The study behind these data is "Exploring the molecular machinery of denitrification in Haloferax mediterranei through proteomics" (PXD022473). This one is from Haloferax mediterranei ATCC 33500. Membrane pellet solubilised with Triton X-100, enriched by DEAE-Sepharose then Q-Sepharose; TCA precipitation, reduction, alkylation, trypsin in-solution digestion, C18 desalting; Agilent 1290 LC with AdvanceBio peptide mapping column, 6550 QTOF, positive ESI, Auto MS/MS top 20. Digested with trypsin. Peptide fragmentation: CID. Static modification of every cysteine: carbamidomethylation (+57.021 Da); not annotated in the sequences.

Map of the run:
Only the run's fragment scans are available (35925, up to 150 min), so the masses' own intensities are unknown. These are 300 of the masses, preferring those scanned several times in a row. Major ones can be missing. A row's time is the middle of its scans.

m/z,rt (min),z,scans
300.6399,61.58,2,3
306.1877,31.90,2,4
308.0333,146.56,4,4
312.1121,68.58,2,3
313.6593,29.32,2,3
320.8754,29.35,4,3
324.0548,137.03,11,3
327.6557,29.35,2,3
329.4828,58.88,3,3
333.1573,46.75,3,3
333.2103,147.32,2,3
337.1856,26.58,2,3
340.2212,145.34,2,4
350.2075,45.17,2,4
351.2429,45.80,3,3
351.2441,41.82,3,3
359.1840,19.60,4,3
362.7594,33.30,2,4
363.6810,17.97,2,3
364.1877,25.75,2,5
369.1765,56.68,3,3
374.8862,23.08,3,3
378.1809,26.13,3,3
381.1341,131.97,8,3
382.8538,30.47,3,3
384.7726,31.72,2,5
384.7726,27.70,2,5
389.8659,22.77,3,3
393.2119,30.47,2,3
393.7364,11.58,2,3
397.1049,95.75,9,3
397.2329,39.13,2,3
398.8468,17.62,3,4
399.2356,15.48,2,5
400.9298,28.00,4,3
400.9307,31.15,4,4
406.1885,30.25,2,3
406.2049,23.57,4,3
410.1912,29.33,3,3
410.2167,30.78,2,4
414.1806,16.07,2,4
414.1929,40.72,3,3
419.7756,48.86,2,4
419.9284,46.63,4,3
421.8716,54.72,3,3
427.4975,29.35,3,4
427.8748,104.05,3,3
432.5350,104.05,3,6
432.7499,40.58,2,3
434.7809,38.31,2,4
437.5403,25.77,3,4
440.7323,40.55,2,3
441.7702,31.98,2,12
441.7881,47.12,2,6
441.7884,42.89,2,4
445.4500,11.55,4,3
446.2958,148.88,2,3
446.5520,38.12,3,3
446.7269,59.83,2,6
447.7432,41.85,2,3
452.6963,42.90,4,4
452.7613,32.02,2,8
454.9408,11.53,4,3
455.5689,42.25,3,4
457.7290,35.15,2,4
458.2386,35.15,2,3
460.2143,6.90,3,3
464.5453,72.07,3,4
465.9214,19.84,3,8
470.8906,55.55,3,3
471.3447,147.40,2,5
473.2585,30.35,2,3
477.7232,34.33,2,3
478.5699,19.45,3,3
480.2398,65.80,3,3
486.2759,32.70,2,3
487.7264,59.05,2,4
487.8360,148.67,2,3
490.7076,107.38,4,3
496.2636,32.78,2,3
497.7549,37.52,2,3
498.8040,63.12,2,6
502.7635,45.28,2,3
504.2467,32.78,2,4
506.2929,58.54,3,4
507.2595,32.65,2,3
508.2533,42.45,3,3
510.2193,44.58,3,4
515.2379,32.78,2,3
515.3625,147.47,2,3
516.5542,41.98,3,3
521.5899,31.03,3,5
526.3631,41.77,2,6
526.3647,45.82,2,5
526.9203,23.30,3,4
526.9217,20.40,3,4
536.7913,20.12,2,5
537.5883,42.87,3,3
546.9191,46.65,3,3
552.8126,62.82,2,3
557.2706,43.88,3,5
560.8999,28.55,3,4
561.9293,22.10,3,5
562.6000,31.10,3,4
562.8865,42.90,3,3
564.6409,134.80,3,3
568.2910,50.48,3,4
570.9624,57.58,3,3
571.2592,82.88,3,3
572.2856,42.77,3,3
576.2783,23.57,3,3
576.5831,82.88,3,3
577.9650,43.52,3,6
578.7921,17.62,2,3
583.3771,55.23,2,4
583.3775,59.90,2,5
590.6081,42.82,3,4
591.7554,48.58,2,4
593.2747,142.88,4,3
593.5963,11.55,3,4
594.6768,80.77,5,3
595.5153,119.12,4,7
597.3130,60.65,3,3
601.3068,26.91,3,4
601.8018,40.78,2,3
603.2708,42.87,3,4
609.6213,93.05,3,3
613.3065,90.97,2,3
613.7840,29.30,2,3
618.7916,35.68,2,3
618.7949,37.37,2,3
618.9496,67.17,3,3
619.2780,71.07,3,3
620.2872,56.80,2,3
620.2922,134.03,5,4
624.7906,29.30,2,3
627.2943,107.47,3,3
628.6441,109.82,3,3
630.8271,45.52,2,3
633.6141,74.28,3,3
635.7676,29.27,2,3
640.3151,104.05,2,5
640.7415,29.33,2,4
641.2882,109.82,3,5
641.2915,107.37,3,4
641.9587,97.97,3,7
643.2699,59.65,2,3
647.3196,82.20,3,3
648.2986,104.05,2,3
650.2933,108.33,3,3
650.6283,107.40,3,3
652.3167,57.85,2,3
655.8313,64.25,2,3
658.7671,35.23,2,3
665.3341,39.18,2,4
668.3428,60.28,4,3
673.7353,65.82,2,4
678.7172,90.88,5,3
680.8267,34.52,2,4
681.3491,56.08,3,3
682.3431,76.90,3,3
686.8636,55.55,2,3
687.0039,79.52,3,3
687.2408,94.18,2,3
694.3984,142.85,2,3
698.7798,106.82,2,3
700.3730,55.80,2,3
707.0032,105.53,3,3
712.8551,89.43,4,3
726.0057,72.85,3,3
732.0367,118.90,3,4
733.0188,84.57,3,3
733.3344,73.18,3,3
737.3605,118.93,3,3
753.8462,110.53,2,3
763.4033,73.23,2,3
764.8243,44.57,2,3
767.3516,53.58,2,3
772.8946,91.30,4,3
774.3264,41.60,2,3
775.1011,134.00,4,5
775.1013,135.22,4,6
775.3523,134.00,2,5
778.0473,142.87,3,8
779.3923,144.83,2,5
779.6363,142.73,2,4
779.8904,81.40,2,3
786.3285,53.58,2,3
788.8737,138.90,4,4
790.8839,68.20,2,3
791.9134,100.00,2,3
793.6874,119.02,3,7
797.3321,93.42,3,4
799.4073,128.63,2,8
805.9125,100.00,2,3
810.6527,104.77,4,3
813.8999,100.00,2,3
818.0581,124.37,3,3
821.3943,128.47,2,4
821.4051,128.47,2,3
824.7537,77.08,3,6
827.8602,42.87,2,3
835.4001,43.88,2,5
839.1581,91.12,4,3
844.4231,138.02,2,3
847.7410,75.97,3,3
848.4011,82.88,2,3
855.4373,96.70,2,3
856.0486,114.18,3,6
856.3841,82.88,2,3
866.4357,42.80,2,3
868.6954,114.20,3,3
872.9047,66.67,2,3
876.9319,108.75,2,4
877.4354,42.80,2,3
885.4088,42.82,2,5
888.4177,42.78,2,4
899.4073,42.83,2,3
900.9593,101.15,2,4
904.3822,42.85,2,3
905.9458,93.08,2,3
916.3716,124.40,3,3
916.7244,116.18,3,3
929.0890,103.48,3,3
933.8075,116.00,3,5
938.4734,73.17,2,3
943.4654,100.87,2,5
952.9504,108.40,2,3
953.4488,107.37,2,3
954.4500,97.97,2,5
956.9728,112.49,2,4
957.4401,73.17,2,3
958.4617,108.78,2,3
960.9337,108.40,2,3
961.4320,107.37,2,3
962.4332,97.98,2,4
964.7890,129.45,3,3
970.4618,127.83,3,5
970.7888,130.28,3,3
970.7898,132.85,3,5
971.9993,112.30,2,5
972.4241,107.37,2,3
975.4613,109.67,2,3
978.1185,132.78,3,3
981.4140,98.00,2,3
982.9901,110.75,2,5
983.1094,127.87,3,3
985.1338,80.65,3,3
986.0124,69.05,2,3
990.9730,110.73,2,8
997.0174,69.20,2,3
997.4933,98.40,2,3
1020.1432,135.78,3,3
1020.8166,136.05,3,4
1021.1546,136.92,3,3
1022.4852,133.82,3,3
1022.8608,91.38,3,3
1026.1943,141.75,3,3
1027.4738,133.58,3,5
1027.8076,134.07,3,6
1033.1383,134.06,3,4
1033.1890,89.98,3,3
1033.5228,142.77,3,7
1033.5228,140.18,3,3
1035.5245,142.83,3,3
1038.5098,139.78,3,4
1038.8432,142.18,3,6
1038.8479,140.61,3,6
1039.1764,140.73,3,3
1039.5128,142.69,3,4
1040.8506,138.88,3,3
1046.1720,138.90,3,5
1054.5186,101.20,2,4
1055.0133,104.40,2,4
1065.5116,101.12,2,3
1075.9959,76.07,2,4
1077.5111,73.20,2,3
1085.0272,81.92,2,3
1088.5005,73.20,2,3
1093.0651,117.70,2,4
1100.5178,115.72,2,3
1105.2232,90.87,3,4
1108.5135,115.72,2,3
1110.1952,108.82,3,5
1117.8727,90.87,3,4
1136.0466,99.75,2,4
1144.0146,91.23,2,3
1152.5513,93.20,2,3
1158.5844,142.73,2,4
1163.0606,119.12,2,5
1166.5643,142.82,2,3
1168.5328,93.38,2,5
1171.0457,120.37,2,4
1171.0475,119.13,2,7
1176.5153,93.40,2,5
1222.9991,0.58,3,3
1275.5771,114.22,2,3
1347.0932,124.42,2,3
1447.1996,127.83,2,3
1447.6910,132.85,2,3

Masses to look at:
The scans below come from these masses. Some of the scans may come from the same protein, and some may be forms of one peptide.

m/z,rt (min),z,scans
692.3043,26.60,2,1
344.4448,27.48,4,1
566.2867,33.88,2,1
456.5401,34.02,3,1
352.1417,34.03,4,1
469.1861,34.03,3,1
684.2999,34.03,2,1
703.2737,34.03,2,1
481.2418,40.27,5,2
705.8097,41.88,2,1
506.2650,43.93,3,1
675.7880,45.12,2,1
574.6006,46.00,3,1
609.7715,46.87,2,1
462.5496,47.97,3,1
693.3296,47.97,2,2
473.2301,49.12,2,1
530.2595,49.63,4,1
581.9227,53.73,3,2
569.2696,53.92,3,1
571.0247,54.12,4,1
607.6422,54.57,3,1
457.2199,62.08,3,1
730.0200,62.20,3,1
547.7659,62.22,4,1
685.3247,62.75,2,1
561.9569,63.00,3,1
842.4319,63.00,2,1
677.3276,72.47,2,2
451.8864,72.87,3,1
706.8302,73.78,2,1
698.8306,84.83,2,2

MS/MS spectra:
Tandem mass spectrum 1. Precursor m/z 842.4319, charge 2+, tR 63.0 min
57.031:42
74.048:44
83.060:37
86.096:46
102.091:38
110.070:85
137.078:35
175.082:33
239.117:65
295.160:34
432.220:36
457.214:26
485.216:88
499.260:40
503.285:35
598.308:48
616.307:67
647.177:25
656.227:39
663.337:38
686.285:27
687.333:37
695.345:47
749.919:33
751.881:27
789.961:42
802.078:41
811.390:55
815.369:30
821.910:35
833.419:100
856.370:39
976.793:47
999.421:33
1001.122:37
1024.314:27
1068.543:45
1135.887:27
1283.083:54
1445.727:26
Top hit: HTYTIPANVPGTHLY, 75%
Ions assigned: 86.096 L/I immonium, 110.070 H immonium, 239.117 b2, 295.160 y2, 432.220 y3, 485.216 b4-H2O, 499.260 b9^2+, 598.308 b5-H2O, 616.307 b5, 687.333 y6, 695.345 b13^2+, 751.881 b14^2+, 833.419 precursor-H2O^2+, 1068.543 y10, 1445.727 y13

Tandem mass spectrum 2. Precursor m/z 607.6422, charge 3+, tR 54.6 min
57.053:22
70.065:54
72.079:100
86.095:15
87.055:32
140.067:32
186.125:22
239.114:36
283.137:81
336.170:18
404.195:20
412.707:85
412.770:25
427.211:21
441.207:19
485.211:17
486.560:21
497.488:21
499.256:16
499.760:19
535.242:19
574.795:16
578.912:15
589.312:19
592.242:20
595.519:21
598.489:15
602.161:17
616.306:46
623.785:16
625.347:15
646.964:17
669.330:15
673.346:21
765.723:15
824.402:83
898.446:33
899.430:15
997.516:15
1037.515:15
Top hit: HTYTIPANVPGTHLYH, 75%
Ions assigned: 70.065 P immonium, 72.079 V immonium, 86.095 L/I immonium, 87.055 N immonium, 239.114 b2, 412.707 y7^2+, 441.207 b8-NH3^2+, 485.211 b4-H2O, 499.256 b9^2+, 499.760 b9^2+ 13C, 616.306 b5, 824.402 y7, 898.446 b8, 997.516 b9, 1037.515 y9

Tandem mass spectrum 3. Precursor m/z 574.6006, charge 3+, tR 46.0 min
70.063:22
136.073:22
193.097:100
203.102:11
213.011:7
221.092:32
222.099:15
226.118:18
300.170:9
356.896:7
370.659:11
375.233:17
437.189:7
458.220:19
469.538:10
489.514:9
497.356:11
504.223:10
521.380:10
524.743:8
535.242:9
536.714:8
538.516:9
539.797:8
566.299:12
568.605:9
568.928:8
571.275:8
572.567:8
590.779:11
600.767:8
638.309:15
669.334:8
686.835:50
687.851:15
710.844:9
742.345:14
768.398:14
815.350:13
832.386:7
Top hit: GYEPADKEYFM(+15.99)TVR, 99%
Ions assigned: 70.063 P immonium, 136.073 Y immonium, 193.097 a2, 221.092 b2, 375.233 y3, 437.189 b8-NH3^2+, 458.220 y11^3+, 568.605 precursor-H2O^3+, 568.928 precursor-NH3^3+, 600.767 b10^2+, 638.309 y10^2+, 669.334 y5, 686.835 y11^2+, 742.345 y12-H2O^2+, 768.398 y6-CH4SO, 832.386 y6

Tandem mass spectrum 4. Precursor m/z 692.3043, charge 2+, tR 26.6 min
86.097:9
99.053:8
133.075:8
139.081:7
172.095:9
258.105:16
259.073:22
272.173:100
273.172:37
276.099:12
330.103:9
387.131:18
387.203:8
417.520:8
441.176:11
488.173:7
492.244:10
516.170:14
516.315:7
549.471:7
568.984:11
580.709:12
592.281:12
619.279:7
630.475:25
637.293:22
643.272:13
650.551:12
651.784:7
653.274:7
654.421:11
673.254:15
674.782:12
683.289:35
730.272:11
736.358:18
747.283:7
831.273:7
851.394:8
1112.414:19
Top hit: QM(+15.99)AGEDVSYDPR, 90%
Ions assigned: 259.073 b2-NH3, 272.173 y2, 276.099 b2, 387.131 b4-NH3, 387.203 y3, 516.170 b5-NH3, 619.279 y5-H2O, 637.293 y5, 683.289 precursor-H2O^2+, 730.272 b7-NH3, 736.358 y6, 851.394 y7, 1112.414 b10

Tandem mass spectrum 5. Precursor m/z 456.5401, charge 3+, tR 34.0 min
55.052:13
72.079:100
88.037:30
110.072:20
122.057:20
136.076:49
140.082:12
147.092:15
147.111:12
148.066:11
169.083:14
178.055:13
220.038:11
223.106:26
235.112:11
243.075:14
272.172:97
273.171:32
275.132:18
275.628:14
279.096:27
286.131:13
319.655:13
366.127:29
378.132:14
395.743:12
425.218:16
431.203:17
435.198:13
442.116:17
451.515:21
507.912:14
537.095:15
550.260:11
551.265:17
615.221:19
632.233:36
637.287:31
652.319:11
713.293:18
Top hit: QMAGEDVSYDPR, 90%
Ions assigned: 72.079 V immonium, 136.076 Y immonium, 272.172 y2, 366.127 SYD internal, 550.260 y4, 632.233 b6, 637.287 y5, 713.293 b7-H2O

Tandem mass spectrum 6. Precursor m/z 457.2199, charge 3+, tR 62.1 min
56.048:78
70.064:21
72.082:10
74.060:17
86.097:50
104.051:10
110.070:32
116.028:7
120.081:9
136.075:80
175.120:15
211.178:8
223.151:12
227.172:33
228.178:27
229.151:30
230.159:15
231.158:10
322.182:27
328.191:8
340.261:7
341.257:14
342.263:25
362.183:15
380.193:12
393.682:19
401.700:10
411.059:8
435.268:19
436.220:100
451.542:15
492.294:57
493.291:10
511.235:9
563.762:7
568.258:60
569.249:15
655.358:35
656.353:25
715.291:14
Top hit: HIEMGM(+15.99)YGIFR, 99%
Ions assigned: 86.097 L/I immonium, 104.051 M immonium, 110.070 H immonium, 120.081 F immonium, 136.075 Y immonium, 175.120 y1, 362.183 b3-H2O, 380.193 b3, 401.700 y6^2+, 435.268 y3, 451.542 precursor-NH3^3+, 492.294 y4, 511.235 b4, 568.258 b5, 655.358 y5, 715.291 b6

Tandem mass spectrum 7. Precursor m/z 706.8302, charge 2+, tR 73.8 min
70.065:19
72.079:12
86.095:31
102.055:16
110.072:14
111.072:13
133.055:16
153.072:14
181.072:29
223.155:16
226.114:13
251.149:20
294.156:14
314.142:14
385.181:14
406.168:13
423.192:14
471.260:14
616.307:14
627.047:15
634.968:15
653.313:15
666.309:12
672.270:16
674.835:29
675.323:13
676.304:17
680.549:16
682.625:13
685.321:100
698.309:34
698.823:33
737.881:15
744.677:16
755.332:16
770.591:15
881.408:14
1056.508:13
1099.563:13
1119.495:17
Top hit: no reliable match

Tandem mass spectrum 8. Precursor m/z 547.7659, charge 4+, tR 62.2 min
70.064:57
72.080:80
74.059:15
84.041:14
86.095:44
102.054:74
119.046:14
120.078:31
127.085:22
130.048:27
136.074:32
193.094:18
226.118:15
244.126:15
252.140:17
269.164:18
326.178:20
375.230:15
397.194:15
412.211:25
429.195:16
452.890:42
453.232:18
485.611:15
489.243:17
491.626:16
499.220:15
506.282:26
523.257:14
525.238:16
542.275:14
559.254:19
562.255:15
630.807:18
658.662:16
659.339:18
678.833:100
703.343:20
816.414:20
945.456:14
Top hit: (+43.01)-VDPKGYEPADKEYFMTVR, 25%; VDPK(+43.01)GYEPADKEYFMTVR, 10%
Ions assigned under the best match: 70.064 P immonium, 72.080 V immonium, 74.059 T immonium, 102.054 E immonium, 136.074 Y immonium, 375.230 y3, 452.890 y11^3+, 489.243 y4-NH3, 506.282 y4, 523.257 b5-NH3, 678.833 y11^2+, 703.343 b6, 816.414 y6, 945.456 y7

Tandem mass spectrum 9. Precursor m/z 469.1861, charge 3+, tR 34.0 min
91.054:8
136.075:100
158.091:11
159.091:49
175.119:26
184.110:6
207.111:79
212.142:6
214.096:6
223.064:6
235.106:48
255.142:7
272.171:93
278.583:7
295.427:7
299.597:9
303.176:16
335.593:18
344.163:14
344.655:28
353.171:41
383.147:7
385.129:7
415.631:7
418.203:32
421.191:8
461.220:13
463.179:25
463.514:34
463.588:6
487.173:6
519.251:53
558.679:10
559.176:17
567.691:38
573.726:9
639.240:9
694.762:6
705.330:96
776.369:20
Top hit: QMAGEDVSYDPR + a calcium ion in place of two protons (+37.947 Da) (site open), 40%
Ions assigned: 136.075 Y immonium, 158.091 y1-NH3, 175.119 y1, 255.142 y2-NH3, 272.171 y2, 463.179 precursor-H2O^3+, 463.514 precursor-NH3^3+, 573.726 y10^2+, 639.240 y11^2+

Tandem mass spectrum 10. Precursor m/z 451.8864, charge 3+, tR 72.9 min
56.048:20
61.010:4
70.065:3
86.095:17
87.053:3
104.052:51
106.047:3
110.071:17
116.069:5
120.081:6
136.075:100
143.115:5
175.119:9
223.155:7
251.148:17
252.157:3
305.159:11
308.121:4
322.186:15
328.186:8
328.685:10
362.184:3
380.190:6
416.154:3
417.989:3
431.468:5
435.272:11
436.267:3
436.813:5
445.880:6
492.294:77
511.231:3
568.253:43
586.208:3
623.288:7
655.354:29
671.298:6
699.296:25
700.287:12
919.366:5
Relative to scan 6, this peptide measures about 16.00 Da lighter. Recurring here: scan 6's b3, b4, b5, y1, y3, y4 and y5. Moved by the same mass: scan 6's b6 to 699.296.
Top hit: HIEMGMYGIFR, 99%
Ions assigned: 86.095 L/I immonium, 104.052 M immonium, 110.071 H immonium, 120.081 F immonium, 136.075 Y immonium, 175.119 y1, 223.155 a2, 251.148 b2, 305.159 y2-NH3, 322.186 y2, 328.186 y5^2+, 362.184 b3-H2O, 380.190 b3, 435.272 y3, 445.880 precursor-H2O^3+, 492.294 y4, 511.231 b4, 568.253 b5, 655.354 y5, 671.298 a6, 699.296 b6, 919.366 b8

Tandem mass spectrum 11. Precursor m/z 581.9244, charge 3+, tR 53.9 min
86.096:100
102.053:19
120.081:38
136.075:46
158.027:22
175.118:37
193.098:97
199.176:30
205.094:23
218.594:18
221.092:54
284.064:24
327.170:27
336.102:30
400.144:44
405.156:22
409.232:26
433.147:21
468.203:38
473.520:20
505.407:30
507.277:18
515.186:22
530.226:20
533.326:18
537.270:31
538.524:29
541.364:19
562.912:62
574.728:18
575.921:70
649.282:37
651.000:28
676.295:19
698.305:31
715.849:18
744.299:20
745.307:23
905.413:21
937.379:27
Top hit: GYEPADKEYFMTVR with a potassium ion in place of a proton (+37.956 Da); the site is not settled, 30%
Ions assigned: 102.053 E immonium, 120.081 F immonium, 136.075 Y immonium, 175.118 y1, 193.098 a2, 221.092 b2, 327.170 y5^2+, 537.270 y8^2+, 562.912 y13^3+, 575.921 precursor-H2O^3+, 649.282 y10^2+

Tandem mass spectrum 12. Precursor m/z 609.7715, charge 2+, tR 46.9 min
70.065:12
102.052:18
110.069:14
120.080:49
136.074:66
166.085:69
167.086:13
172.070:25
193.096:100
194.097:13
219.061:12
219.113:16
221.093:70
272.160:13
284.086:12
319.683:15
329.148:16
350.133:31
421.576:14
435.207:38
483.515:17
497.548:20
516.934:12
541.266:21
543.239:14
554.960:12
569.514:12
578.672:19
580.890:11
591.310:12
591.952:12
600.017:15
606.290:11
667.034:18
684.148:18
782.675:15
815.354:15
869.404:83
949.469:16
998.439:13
Against scan 3, the neutral mass is about 503.25 Da lighter. Shared peaks include that scan's b2. Moved by the same mass, divided by the ion's charge: scan 3's y5 to 166.085 (y1 here), y11^2+ to 435.207 (y7^2+ here).
Top hit: GYEPADKEYF, 50%
Ions assigned: 70.065 P immonium, 120.080 F immonium, 136.074 Y immonium, 166.085 y1, 193.096 a2, 221.093 b2, 329.148 y2, 350.133 b3, 435.207 y7^2+, 869.404 y7, 998.439 y8

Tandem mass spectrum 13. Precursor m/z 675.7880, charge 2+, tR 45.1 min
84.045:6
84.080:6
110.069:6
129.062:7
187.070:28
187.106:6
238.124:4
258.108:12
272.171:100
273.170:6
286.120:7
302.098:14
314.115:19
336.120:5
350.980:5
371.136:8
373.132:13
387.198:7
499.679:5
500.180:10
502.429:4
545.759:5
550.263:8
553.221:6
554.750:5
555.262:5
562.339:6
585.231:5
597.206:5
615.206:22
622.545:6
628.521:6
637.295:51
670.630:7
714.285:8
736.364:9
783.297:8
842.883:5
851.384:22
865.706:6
Compared with scan 5, this peptide measures about 17.04 Da lighter. Shared peaks include that scan's y2, y4 and y5. Shifted by that mass: that scan's b6 to 615.206.
Top hit: (-17.03)-QMAGEDVSYDPR, 99%
Ions assigned: 84.045 a1, 187.070 GE internal, 187.106 VS internal, 258.108 AGE internal, 272.171 y2, 286.120 a3, 302.098 GED internal, 314.115 b3, 371.136 b4, 373.132 AGED internal, 387.198 y3, 500.180 b5, 550.263 y4, 554.750 y10^2+, 597.206 b6-H2O, 615.206 b6, 637.295 y5, 714.285 b7, 736.364 y6, 783.297 b8-H2O, 851.384 y7

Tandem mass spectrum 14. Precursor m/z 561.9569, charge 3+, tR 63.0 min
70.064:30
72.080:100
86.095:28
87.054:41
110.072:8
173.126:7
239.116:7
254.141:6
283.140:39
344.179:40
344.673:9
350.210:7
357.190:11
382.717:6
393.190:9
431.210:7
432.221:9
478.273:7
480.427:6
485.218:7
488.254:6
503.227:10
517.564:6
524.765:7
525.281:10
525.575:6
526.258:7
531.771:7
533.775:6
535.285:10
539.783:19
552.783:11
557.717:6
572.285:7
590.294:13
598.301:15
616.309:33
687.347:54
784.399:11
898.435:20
Top hit: HTYTIPANVPGTHLY, 99%
Ions assigned: 70.064 P immonium, 72.080 V immonium, 86.095 L/I immonium, 87.054 N immonium, 110.072 H immonium, 239.116 b2, 283.140 PAN internal, 344.179 y6^2+, 357.190 b6^2+, 393.190 PGTH internal, 432.221 y3, 485.218 b4-H2O, 503.227 b4, 526.258 y10-NH3^2+, 572.285 y5-H2O, 590.294 y5, 598.301 b5-H2O, 616.309 b5, 687.347 y6, 784.399 b7, 898.435 b8

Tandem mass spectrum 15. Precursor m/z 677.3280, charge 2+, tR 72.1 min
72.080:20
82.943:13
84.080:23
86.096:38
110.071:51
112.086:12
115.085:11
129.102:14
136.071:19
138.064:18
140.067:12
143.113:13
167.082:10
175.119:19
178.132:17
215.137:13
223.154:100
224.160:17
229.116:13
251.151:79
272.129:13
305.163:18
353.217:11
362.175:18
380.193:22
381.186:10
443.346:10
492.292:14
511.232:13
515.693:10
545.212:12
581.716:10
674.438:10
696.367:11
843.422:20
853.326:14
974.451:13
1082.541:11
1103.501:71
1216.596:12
Same neutral mass as scan 10, in a different charge state. Shared peaks include that scan's b2, b3, b4, y1 and y4.
Top hit: HIEMGMYGIFR, 99%
Ions assigned: 86.096 L/I immonium, 110.071 H immonium, 112.086 R-NH3 immonium, 175.119 y1, 223.154 a2, 251.151 b2, 305.163 y2-NH3, 380.193 b3, 492.292 y4, 511.232 b4, 843.422 y7, 974.451 y8, 1103.501 y9, 1216.596 y10

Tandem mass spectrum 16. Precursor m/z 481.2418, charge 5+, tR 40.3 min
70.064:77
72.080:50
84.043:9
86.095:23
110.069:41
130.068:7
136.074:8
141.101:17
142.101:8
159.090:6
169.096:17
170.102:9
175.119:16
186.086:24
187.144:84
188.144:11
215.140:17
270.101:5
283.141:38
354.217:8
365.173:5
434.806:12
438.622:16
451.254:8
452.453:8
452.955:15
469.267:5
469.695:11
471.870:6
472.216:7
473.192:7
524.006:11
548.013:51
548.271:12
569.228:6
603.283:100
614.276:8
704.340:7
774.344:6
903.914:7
Top hit: TIPANVPGTHLYHCHYQTHR, 55%
Ions assigned: 70.064 P immonium, 72.080 V immonium, 84.043 Q-NH3 immonium, 86.095 L/I immonium, 110.069 H immonium, 136.074 Y immonium, 141.101 PA-CO internal, 169.096 PA internal, 175.119 y1, 186.086 AN internal, 187.144 a2, 215.140 b2, 283.141 PAN internal, 472.216 y10^3+, 704.340 y5, 903.914 y14^2+

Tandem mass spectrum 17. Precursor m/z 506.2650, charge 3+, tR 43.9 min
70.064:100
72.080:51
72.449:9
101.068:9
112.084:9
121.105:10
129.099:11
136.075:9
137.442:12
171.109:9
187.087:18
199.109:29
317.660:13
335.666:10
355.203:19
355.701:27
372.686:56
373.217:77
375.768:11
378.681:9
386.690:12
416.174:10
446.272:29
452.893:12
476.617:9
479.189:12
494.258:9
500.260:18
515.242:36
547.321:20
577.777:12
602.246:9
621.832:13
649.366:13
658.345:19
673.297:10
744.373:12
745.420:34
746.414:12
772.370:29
Top hit: AWKDDGVPTTTGIR, 90%
Ions assigned: 70.064 P immonium, 72.080 V immonium, 199.109 PT internal, 373.217 y7^2+, 386.690 b7^2+, 446.272 y4, 500.260 precursor-H2O^3+, 547.321 y5, 577.777 b11-H2O^2+, 621.832 y12-NH3^2+, 673.297 b6, 744.373 a7, 745.420 y7, 772.370 b7

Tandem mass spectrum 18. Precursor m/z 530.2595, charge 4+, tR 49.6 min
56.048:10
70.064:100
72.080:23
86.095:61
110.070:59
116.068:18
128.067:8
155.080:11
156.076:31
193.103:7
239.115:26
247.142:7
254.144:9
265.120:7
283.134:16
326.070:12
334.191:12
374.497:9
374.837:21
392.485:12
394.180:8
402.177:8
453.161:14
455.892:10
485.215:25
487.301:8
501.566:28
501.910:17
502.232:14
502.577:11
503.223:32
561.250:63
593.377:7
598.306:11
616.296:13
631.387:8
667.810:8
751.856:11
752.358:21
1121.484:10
Relative to scan 14, this peptide measures about 434.16 Da heavier. The peaks in common include that scan's b2 and b4. Moved by the same mass, divided by the ion's charge: scan 14's y6 to 1121.484 (y9 here), y6^2+ to 561.250 (y9^2+ here).
Top hit: HTYTIPANVPGTHLYHCH, 85%
Ions assigned: 70.064 P immonium, 72.080 V immonium, 86.095 L/I immonium, 110.070 H immonium, 155.080 PG internal, 156.076 y1, 239.115 b2, 265.120 TY internal, 374.497 y9^3+, 402.177 b3, 453.161 y3, 485.215 b4-H2O, 501.566 y13^3+, 503.223 b4, 561.250 y9^2+, 598.306 b5-H2O, 667.810 y11^2+, 751.856 y13^2+, 1121.484 y9

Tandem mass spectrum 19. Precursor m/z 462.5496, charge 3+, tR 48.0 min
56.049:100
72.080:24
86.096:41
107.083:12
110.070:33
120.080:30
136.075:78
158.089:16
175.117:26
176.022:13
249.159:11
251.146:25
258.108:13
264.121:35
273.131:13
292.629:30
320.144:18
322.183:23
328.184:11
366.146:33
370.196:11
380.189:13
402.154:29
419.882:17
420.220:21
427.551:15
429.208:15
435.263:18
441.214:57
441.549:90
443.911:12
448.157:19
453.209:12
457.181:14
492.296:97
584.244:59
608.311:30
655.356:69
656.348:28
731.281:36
Against scan 6, this peptide measures about 15.99 Da heavier. Recurring here: that scan's b3, y1, y3, y4 and y5. Shifted by that mass: that scan's b5 to 584.244, b6 to 731.281.
Top hit: HIEM(+15.99)GM(+15.99)YGIFR, 99%
Ions assigned: 86.096 L/I immonium, 110.070 H immonium, 120.080 F immonium, 136.075 Y immonium, 175.117 y1, 251.146 b2, 264.121 b4^2+, 292.629 b5^2+, 322.183 y2, 328.184 y5^2+, 366.146 b6^2+, 380.189 b3, 435.263 y3, 441.214 precursor-CH4SO^3+, 441.549 precursor-CH4SO^3+ 13C, 492.296 y4, 584.244 b5, 655.356 y5, 731.281 b6

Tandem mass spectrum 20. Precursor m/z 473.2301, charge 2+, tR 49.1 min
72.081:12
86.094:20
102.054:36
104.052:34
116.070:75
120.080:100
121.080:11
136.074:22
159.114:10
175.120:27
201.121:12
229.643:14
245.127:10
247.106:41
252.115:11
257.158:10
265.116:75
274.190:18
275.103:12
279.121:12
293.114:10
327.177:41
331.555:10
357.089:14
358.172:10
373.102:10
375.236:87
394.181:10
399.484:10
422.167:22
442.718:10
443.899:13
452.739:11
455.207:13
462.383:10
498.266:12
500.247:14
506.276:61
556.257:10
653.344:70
Top hit: EYFMTVR, 99%
Ions assigned: 72.081 V immonium, 102.054 a1, 104.052 M immonium, 120.080 F immonium, 136.074 Y immonium, 175.120 y1, 245.127 y4-NH3^2+, 265.116 a2, 274.190 y2, 275.103 b2-H2O, 293.114 b2, 327.177 y5^2+, 375.236 y3, 506.276 y4, 653.344 y5

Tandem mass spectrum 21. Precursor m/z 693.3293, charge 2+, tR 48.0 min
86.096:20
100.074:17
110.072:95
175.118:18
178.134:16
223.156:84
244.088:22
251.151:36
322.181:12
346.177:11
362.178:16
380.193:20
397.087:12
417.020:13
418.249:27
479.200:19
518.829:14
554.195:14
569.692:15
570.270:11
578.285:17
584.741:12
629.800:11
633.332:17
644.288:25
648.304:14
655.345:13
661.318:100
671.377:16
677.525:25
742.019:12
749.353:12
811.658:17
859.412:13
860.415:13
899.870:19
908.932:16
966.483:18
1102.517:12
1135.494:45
The same neutral mass as scan 19, at another charge and at about the same time. The peaks in common include that scan's b2, b3, y1, y2 and y5.
Top hit: HIEM(+15.99)GM(+15.99)YGIFR, 90%
Ions assigned: 86.096 L/I immonium, 110.072 H immonium, 175.118 y1, 223.156 a2, 251.151 b2, 322.181 y2, 362.178 b3-H2O, 380.193 b3, 418.249 y3-NH3, 655.345 y5, 661.318 precursor-CH4SO^2+, 859.412 y7, 860.415 y7 13C, 1135.494 y9

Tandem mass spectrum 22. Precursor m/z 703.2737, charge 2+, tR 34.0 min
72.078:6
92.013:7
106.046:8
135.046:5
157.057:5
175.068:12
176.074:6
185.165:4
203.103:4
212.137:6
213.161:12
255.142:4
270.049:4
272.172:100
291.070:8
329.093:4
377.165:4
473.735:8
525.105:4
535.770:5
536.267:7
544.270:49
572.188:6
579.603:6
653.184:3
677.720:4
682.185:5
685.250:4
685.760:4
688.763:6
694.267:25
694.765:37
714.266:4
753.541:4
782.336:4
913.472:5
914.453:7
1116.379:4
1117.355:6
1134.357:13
Top hit: not identified

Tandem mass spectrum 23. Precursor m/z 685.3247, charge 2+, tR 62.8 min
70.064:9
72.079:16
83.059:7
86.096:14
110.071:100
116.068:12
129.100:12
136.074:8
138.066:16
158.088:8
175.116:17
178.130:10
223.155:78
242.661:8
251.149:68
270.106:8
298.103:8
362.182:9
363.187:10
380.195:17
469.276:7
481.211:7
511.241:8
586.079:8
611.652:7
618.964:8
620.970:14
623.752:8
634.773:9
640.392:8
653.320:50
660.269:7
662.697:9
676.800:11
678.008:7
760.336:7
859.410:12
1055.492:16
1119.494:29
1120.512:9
Same neutral mass as scan 6, in a different charge state. Shared peaks include that scan's b3, b4 and y1.
Top hit: HIEMGM(+15.99)YGIFR, 90%
Ions assigned: 86.096 L/I immonium, 110.071 H immonium, 136.074 Y immonium, 175.116 y1, 223.155 a2, 251.149 b2, 362.182 b3-H2O, 380.195 b3, 481.211 M(+15.99)YGI internal, 511.241 b4, 653.320 precursor-CH4SO^2+, 676.800 precursor-NH3^2+, 859.410 y7, 1055.492 y9-CH4SO, 1119.494 y9

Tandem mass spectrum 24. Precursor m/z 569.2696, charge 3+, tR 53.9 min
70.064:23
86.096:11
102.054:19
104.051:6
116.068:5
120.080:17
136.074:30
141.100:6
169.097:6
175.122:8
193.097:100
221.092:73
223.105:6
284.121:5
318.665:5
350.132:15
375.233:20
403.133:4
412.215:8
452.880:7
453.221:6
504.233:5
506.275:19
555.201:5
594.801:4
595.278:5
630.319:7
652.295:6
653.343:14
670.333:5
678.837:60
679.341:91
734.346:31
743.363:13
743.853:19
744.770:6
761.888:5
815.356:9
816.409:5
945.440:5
Relative to scan 3, the neutral mass is about 15.99 Da lighter. Recurring here: scan 3's b2 and y3. Shifted by that mass, divided by the ion's charge: scan 3's y5 to 653.343, y6 to 816.409, y10^2+ to 630.319, y11^2+ to 678.837.
Top hit: GYEPADKEYFMTVR, 99%
Ions assigned: 70.064 P immonium, 102.054 E immonium, 104.051 M immonium, 120.080 F immonium, 136.074 Y immonium, 169.097 PA internal, 175.122 y1, 193.097 a2, 221.092 b2, 318.665 y5-NH3^2+, 350.132 b3, 375.233 y3, 506.275 y4, 594.801 y9^2+, 630.319 y10^2+, 653.343 y5, 670.333 y11-NH3^2+, 678.837 y11^2+, 679.341 y11^2+ 13C, 734.346 y12-H2O^2+, 743.363 y12^2+, 816.409 y6, 945.440 y7

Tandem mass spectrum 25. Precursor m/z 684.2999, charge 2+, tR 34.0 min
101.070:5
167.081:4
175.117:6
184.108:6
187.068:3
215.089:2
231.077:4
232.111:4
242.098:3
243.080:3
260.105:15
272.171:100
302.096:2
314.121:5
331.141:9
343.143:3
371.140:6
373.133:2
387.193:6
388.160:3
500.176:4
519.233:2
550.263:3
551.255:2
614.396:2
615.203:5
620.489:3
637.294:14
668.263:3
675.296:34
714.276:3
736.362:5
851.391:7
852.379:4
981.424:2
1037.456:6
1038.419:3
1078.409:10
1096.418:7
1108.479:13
The same neutral mass as scan 5, at another charge and at about the same time. Recurring here: scan 5's y2, y4 and y5.
Top hit: QMAGEDVSYDPR, 99%
Ions assigned: 101.070 a1, 175.117 y1, 232.111 a2, 242.098 b2-H2O, 243.080 b2-NH3, 260.105 b2, 272.171 y2, 302.096 GED internal, 314.121 b3-NH3, 331.141 b3, 371.140 b4-NH3, 373.133 AGED internal, 387.193 y3, 388.160 b4, 500.176 b5-NH3, 519.233 y9^2+, 550.263 y4, 615.203 b6-NH3, 637.294 y5, 675.296 precursor-H2O^2+, 714.276 b7-NH3, 736.362 y6, 851.391 y7, 1037.456 y9, 1078.409 b10-H2O, 1096.418 b10, 1108.479 y10

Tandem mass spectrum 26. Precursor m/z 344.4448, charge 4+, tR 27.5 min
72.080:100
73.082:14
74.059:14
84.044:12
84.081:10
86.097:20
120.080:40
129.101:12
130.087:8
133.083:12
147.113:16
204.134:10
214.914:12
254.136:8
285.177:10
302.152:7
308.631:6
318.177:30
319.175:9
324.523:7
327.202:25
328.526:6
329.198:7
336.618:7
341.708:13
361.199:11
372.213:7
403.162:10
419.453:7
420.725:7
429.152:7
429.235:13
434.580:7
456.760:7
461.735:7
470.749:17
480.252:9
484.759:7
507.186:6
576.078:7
Top hit: NRKPDVFTVNGK, 90%
Ions assigned: 72.080 V immonium, 73.082 V immonium 13C, 74.059 y1^2+, 84.081 K-NH3 immonium, 120.080 F immonium, 129.101 y1-H2O, 130.087 y1-NH3, 147.113 y1, 204.134 y2, 318.177 y3, 420.725 b7-NH3^2+, 429.235 b7^2+, 470.749 b8-H2O^2+

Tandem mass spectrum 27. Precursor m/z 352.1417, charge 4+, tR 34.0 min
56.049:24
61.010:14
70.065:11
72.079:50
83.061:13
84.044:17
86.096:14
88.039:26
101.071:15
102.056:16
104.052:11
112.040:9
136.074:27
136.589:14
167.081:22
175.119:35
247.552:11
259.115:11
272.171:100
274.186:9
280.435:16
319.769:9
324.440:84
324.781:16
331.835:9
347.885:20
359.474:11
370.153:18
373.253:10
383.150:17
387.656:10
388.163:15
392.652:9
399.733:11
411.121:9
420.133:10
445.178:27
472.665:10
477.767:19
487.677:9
Top hit: QMAGEDVSYDPR plus a calcium ion in place of two protons (+37.947 Da), site not determined, 40%
Ions assigned: 70.065 P immonium, 72.079 V immonium, 84.044 E-H2O immonium, 88.039 D immonium, 101.071 a1, 102.056 E immonium, 104.052 M immonium, 136.074 Y immonium, 136.589 y2^2+, 175.119 y1, 272.171 y2, 347.885 precursor-NH3^4+, 370.153 b4-H2O, 387.656 y6^2+, 388.163 b4

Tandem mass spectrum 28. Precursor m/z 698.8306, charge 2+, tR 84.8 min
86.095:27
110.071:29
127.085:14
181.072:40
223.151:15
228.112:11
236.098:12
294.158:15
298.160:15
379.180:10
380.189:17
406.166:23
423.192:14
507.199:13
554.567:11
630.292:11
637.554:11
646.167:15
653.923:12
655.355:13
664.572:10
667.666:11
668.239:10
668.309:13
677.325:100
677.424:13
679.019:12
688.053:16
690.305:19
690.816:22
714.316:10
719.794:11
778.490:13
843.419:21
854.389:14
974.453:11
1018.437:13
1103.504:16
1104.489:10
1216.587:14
Relative to scan 15, this peptide measures about 43.01 Da heavier. Shared peaks include that scan's y7, y8, y9 and y10. Moved by the same mass: that scan's b2 to 294.158.
Top hit: (+43.01)-HIEMGMYGIFR, 90%
Ions assigned: 86.095 L/I immonium, 110.071 H immonium, 181.072 b1, 294.158 b2, 655.355 y5, 843.419 y7, 974.453 y8, 1103.504 y9, 1216.587 y10

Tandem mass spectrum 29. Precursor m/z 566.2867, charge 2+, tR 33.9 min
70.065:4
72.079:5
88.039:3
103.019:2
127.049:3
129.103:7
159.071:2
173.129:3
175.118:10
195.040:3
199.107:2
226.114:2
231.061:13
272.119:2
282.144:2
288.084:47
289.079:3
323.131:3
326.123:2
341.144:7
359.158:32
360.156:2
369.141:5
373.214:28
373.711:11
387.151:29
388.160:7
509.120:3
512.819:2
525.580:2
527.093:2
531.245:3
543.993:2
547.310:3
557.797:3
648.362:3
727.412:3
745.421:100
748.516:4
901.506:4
Against scan 17, the neutral mass is about 385.21 Da lighter. The peaks in common include that scan's y5, y7 and y7^2+. Shifted by that mass: that scan's b6 to 288.084 (b3 here), b7 to 387.151 (b4 here).
Top hit: DDGVPTTTGIR, 99%
Ions assigned: 70.065 P immonium, 72.079 V immonium, 88.039 a1, 175.118 y1, 199.107 PT internal, 231.061 b2, 288.084 b3, 359.158 a4, 369.141 b4-H2O, 373.214 y7^2+, 387.151 b4, 547.310 y5, 648.362 y6, 727.412 y7-H2O, 745.421 y7, 901.506 y9

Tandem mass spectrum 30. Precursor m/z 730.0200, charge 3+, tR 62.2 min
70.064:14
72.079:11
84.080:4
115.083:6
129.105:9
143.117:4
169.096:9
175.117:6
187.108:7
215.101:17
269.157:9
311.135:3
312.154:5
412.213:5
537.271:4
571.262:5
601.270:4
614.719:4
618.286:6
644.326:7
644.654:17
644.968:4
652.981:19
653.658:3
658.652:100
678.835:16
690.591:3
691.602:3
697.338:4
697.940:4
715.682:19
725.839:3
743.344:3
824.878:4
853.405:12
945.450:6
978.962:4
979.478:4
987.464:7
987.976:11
Compared with scan 24, this peptide measures about 482.25 Da heavier. The peaks in common include that scan's y1, y7 and y11^2+.
Top hit: VDPK(+43.01)GYEPADKEYFMTVR, 90%
Ions assigned: 70.064 P immonium, 72.079 V immonium, 84.080 K-NH3 immonium, 175.117 y1, 187.108 a2, 215.101 b2, 312.154 b3, 412.213 PADK internal, 537.271 y8^2+, 618.286 PK(+43.01)GYE internal, 658.652 y16^3+, 678.835 y11^2+, 743.344 y12^2+, 824.878 y13^2+, 853.405 y14^2+, 945.450 y7, 978.962 y16-NH3^2+, 987.464 y16^2+

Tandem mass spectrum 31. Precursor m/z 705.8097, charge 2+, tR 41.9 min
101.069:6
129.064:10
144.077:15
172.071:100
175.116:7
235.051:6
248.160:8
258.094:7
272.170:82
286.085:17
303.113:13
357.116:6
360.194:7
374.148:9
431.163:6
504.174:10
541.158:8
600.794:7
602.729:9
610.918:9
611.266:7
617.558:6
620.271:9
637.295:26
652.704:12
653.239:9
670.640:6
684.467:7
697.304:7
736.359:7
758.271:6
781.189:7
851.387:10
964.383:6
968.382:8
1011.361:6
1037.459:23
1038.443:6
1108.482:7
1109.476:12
Compared with scan 25, the neutral mass is about 43.02 Da heavier. Shared peaks include that scan's y1, y2, y5, y6, y7, y9 and y10.
Top hit: (+43.01)-QMAGEDVSYDPR, 90%
Ions assigned: 101.069 Q immonium, 129.064 AG internal, 144.077 a1, 172.071 b1, 175.116 y1, 272.170 y2, 286.085 b2-NH3, 303.113 b2, 357.116 b3-NH3, 374.148 b3, 431.163 b4, 611.266 y11-H2O^2+, 620.271 y11^2+, 637.295 y5, 736.359 y6, 851.387 y7, 1037.459 y9, 1108.482 y10

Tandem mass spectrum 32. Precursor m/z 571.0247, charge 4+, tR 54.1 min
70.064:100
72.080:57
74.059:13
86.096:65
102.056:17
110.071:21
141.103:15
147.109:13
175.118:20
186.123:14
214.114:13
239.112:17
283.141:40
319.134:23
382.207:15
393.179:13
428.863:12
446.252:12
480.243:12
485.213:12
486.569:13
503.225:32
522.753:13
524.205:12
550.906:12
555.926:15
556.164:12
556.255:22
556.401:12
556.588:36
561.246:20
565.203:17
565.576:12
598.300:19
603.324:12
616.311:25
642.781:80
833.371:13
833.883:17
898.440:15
Compared with scan 18, the neutral mass is about 163.06 Da heavier. The peaks in common include that scan's b2 and b4. Moved by the same mass, divided by the ion's charge: scan 18's y1 to 319.134 (y2 here), y9^2+ to 642.781 (y10^2+ here), y13^2+ to 833.371 (y14^2+ here), y13^3+ to 555.926 (y14^3+ here).
Top hit: HTYTIPANVPGTHLYHCHY, 80%
Ions assigned: 70.064 P immonium, 72.080 V immonium, 74.059 T immonium, 86.096 L/I immonium, 110.071 H immonium, 239.112 b2, 283.141 PAN internal, 319.134 y2, 382.207 PANV internal, 428.863 y10^3+, 485.213 b4-H2O, 503.225 b4, 555.926 y14^3+, 556.255 y14^3+ 13C, 556.588 y14^3+ 13C2, 598.300 b5-H2O, 616.311 b5, 642.781 y10^2+, 833.371 y14^2+, 898.440 b8

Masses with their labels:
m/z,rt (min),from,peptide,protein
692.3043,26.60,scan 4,QM(+15.99)AGEDVSYDPR,aniA
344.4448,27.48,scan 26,NRKPDVFTVNGK,aniA
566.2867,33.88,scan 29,DDGVPTTTGIR,aniA
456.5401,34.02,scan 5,QMAGEDVSYDPR,aniA
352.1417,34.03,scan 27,"QMAGEDVSYDPR plus a calcium ion in place of two protons (+37.947 Da), site not determined (only a guess)","aniA, if the peptide is right"
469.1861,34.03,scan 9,"QMAGEDVSYDPR plus a calcium ion in place of two protons (+37.947 Da), site not determined (only a guess)","aniA, if the peptide is right"
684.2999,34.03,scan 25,QMAGEDVSYDPR,aniA
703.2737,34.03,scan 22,unassigned,-
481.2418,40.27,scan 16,TIPANVPGTHLYHCHYQTHR (uncertain),"aniA, if the peptide is right"
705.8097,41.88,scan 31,(+43.01)-QMAGEDVSYDPR,aniA
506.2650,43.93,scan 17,AWKDDGVPTTTGIR,aniA
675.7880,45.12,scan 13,(-17.03)-QMAGEDVSYDPR,aniA
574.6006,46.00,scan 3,GYEPADKEYFM(+15.99)TVR,aniA
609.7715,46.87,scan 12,GYEPADKEYF (uncertain),"aniA, if the peptide is right"
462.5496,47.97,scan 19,HIEM(+15.99)GM(+15.99)YGIFR,aniA
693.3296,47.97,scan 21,HIEM(+15.99)GM(+15.99)YGIFR,aniA
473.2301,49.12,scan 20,EYFMTVR,aniA
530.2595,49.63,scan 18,HTYTIPANVPGTHLYHCH,aniA
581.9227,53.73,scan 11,"GYEPADKEYFMTVR and a potassium ion in place of a proton (+37.956 Da), position not fixed by the fragments (only a guess)","aniA, if the peptide is right"
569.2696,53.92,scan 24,GYEPADKEYFMTVR,aniA
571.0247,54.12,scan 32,HTYTIPANVPGTHLYHCHY (uncertain),"aniA, if the peptide is right"
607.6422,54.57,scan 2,HTYTIPANVPGTHLYH (uncertain),"aniA, if the peptide is right"
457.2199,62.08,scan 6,HIEMGM(+15.99)YGIFR,aniA
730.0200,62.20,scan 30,VDPK(+43.01)GYEPADKEYFMTVR,aniA
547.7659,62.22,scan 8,(+43.01)-VDPKGYEPADKEYFMTVR (only a guess),"aniA, if the peptide is right"
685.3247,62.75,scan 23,HIEMGM(+15.99)YGIFR,aniA
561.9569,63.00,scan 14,HTYTIPANVPGTHLY,aniA
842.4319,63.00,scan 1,HTYTIPANVPGTHLY (uncertain),"aniA, if the peptide is right"
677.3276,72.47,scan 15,HIEMGMYGIFR,aniA
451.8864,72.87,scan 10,HIEMGMYGIFR,aniA
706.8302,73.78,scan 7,unassigned,-
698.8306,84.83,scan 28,(+43.01)-HIEMGMYGIFR,aniA

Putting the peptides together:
- Scans 3, 4, 5, 6, 10, 13, 14, 15, 17, 18, 19, 20, 21, 23, 24, 25, 26, 28, 29, 30 and 31: 10 peptides of Membrane protein (aniA, I3R6M2). These scans cover residues 151-164, 171-188, 194-222 and 231-254 of its 386 residues. Scans 1, 2, 8, 9, 11, 12, 16, 27 and 32 may belong here too.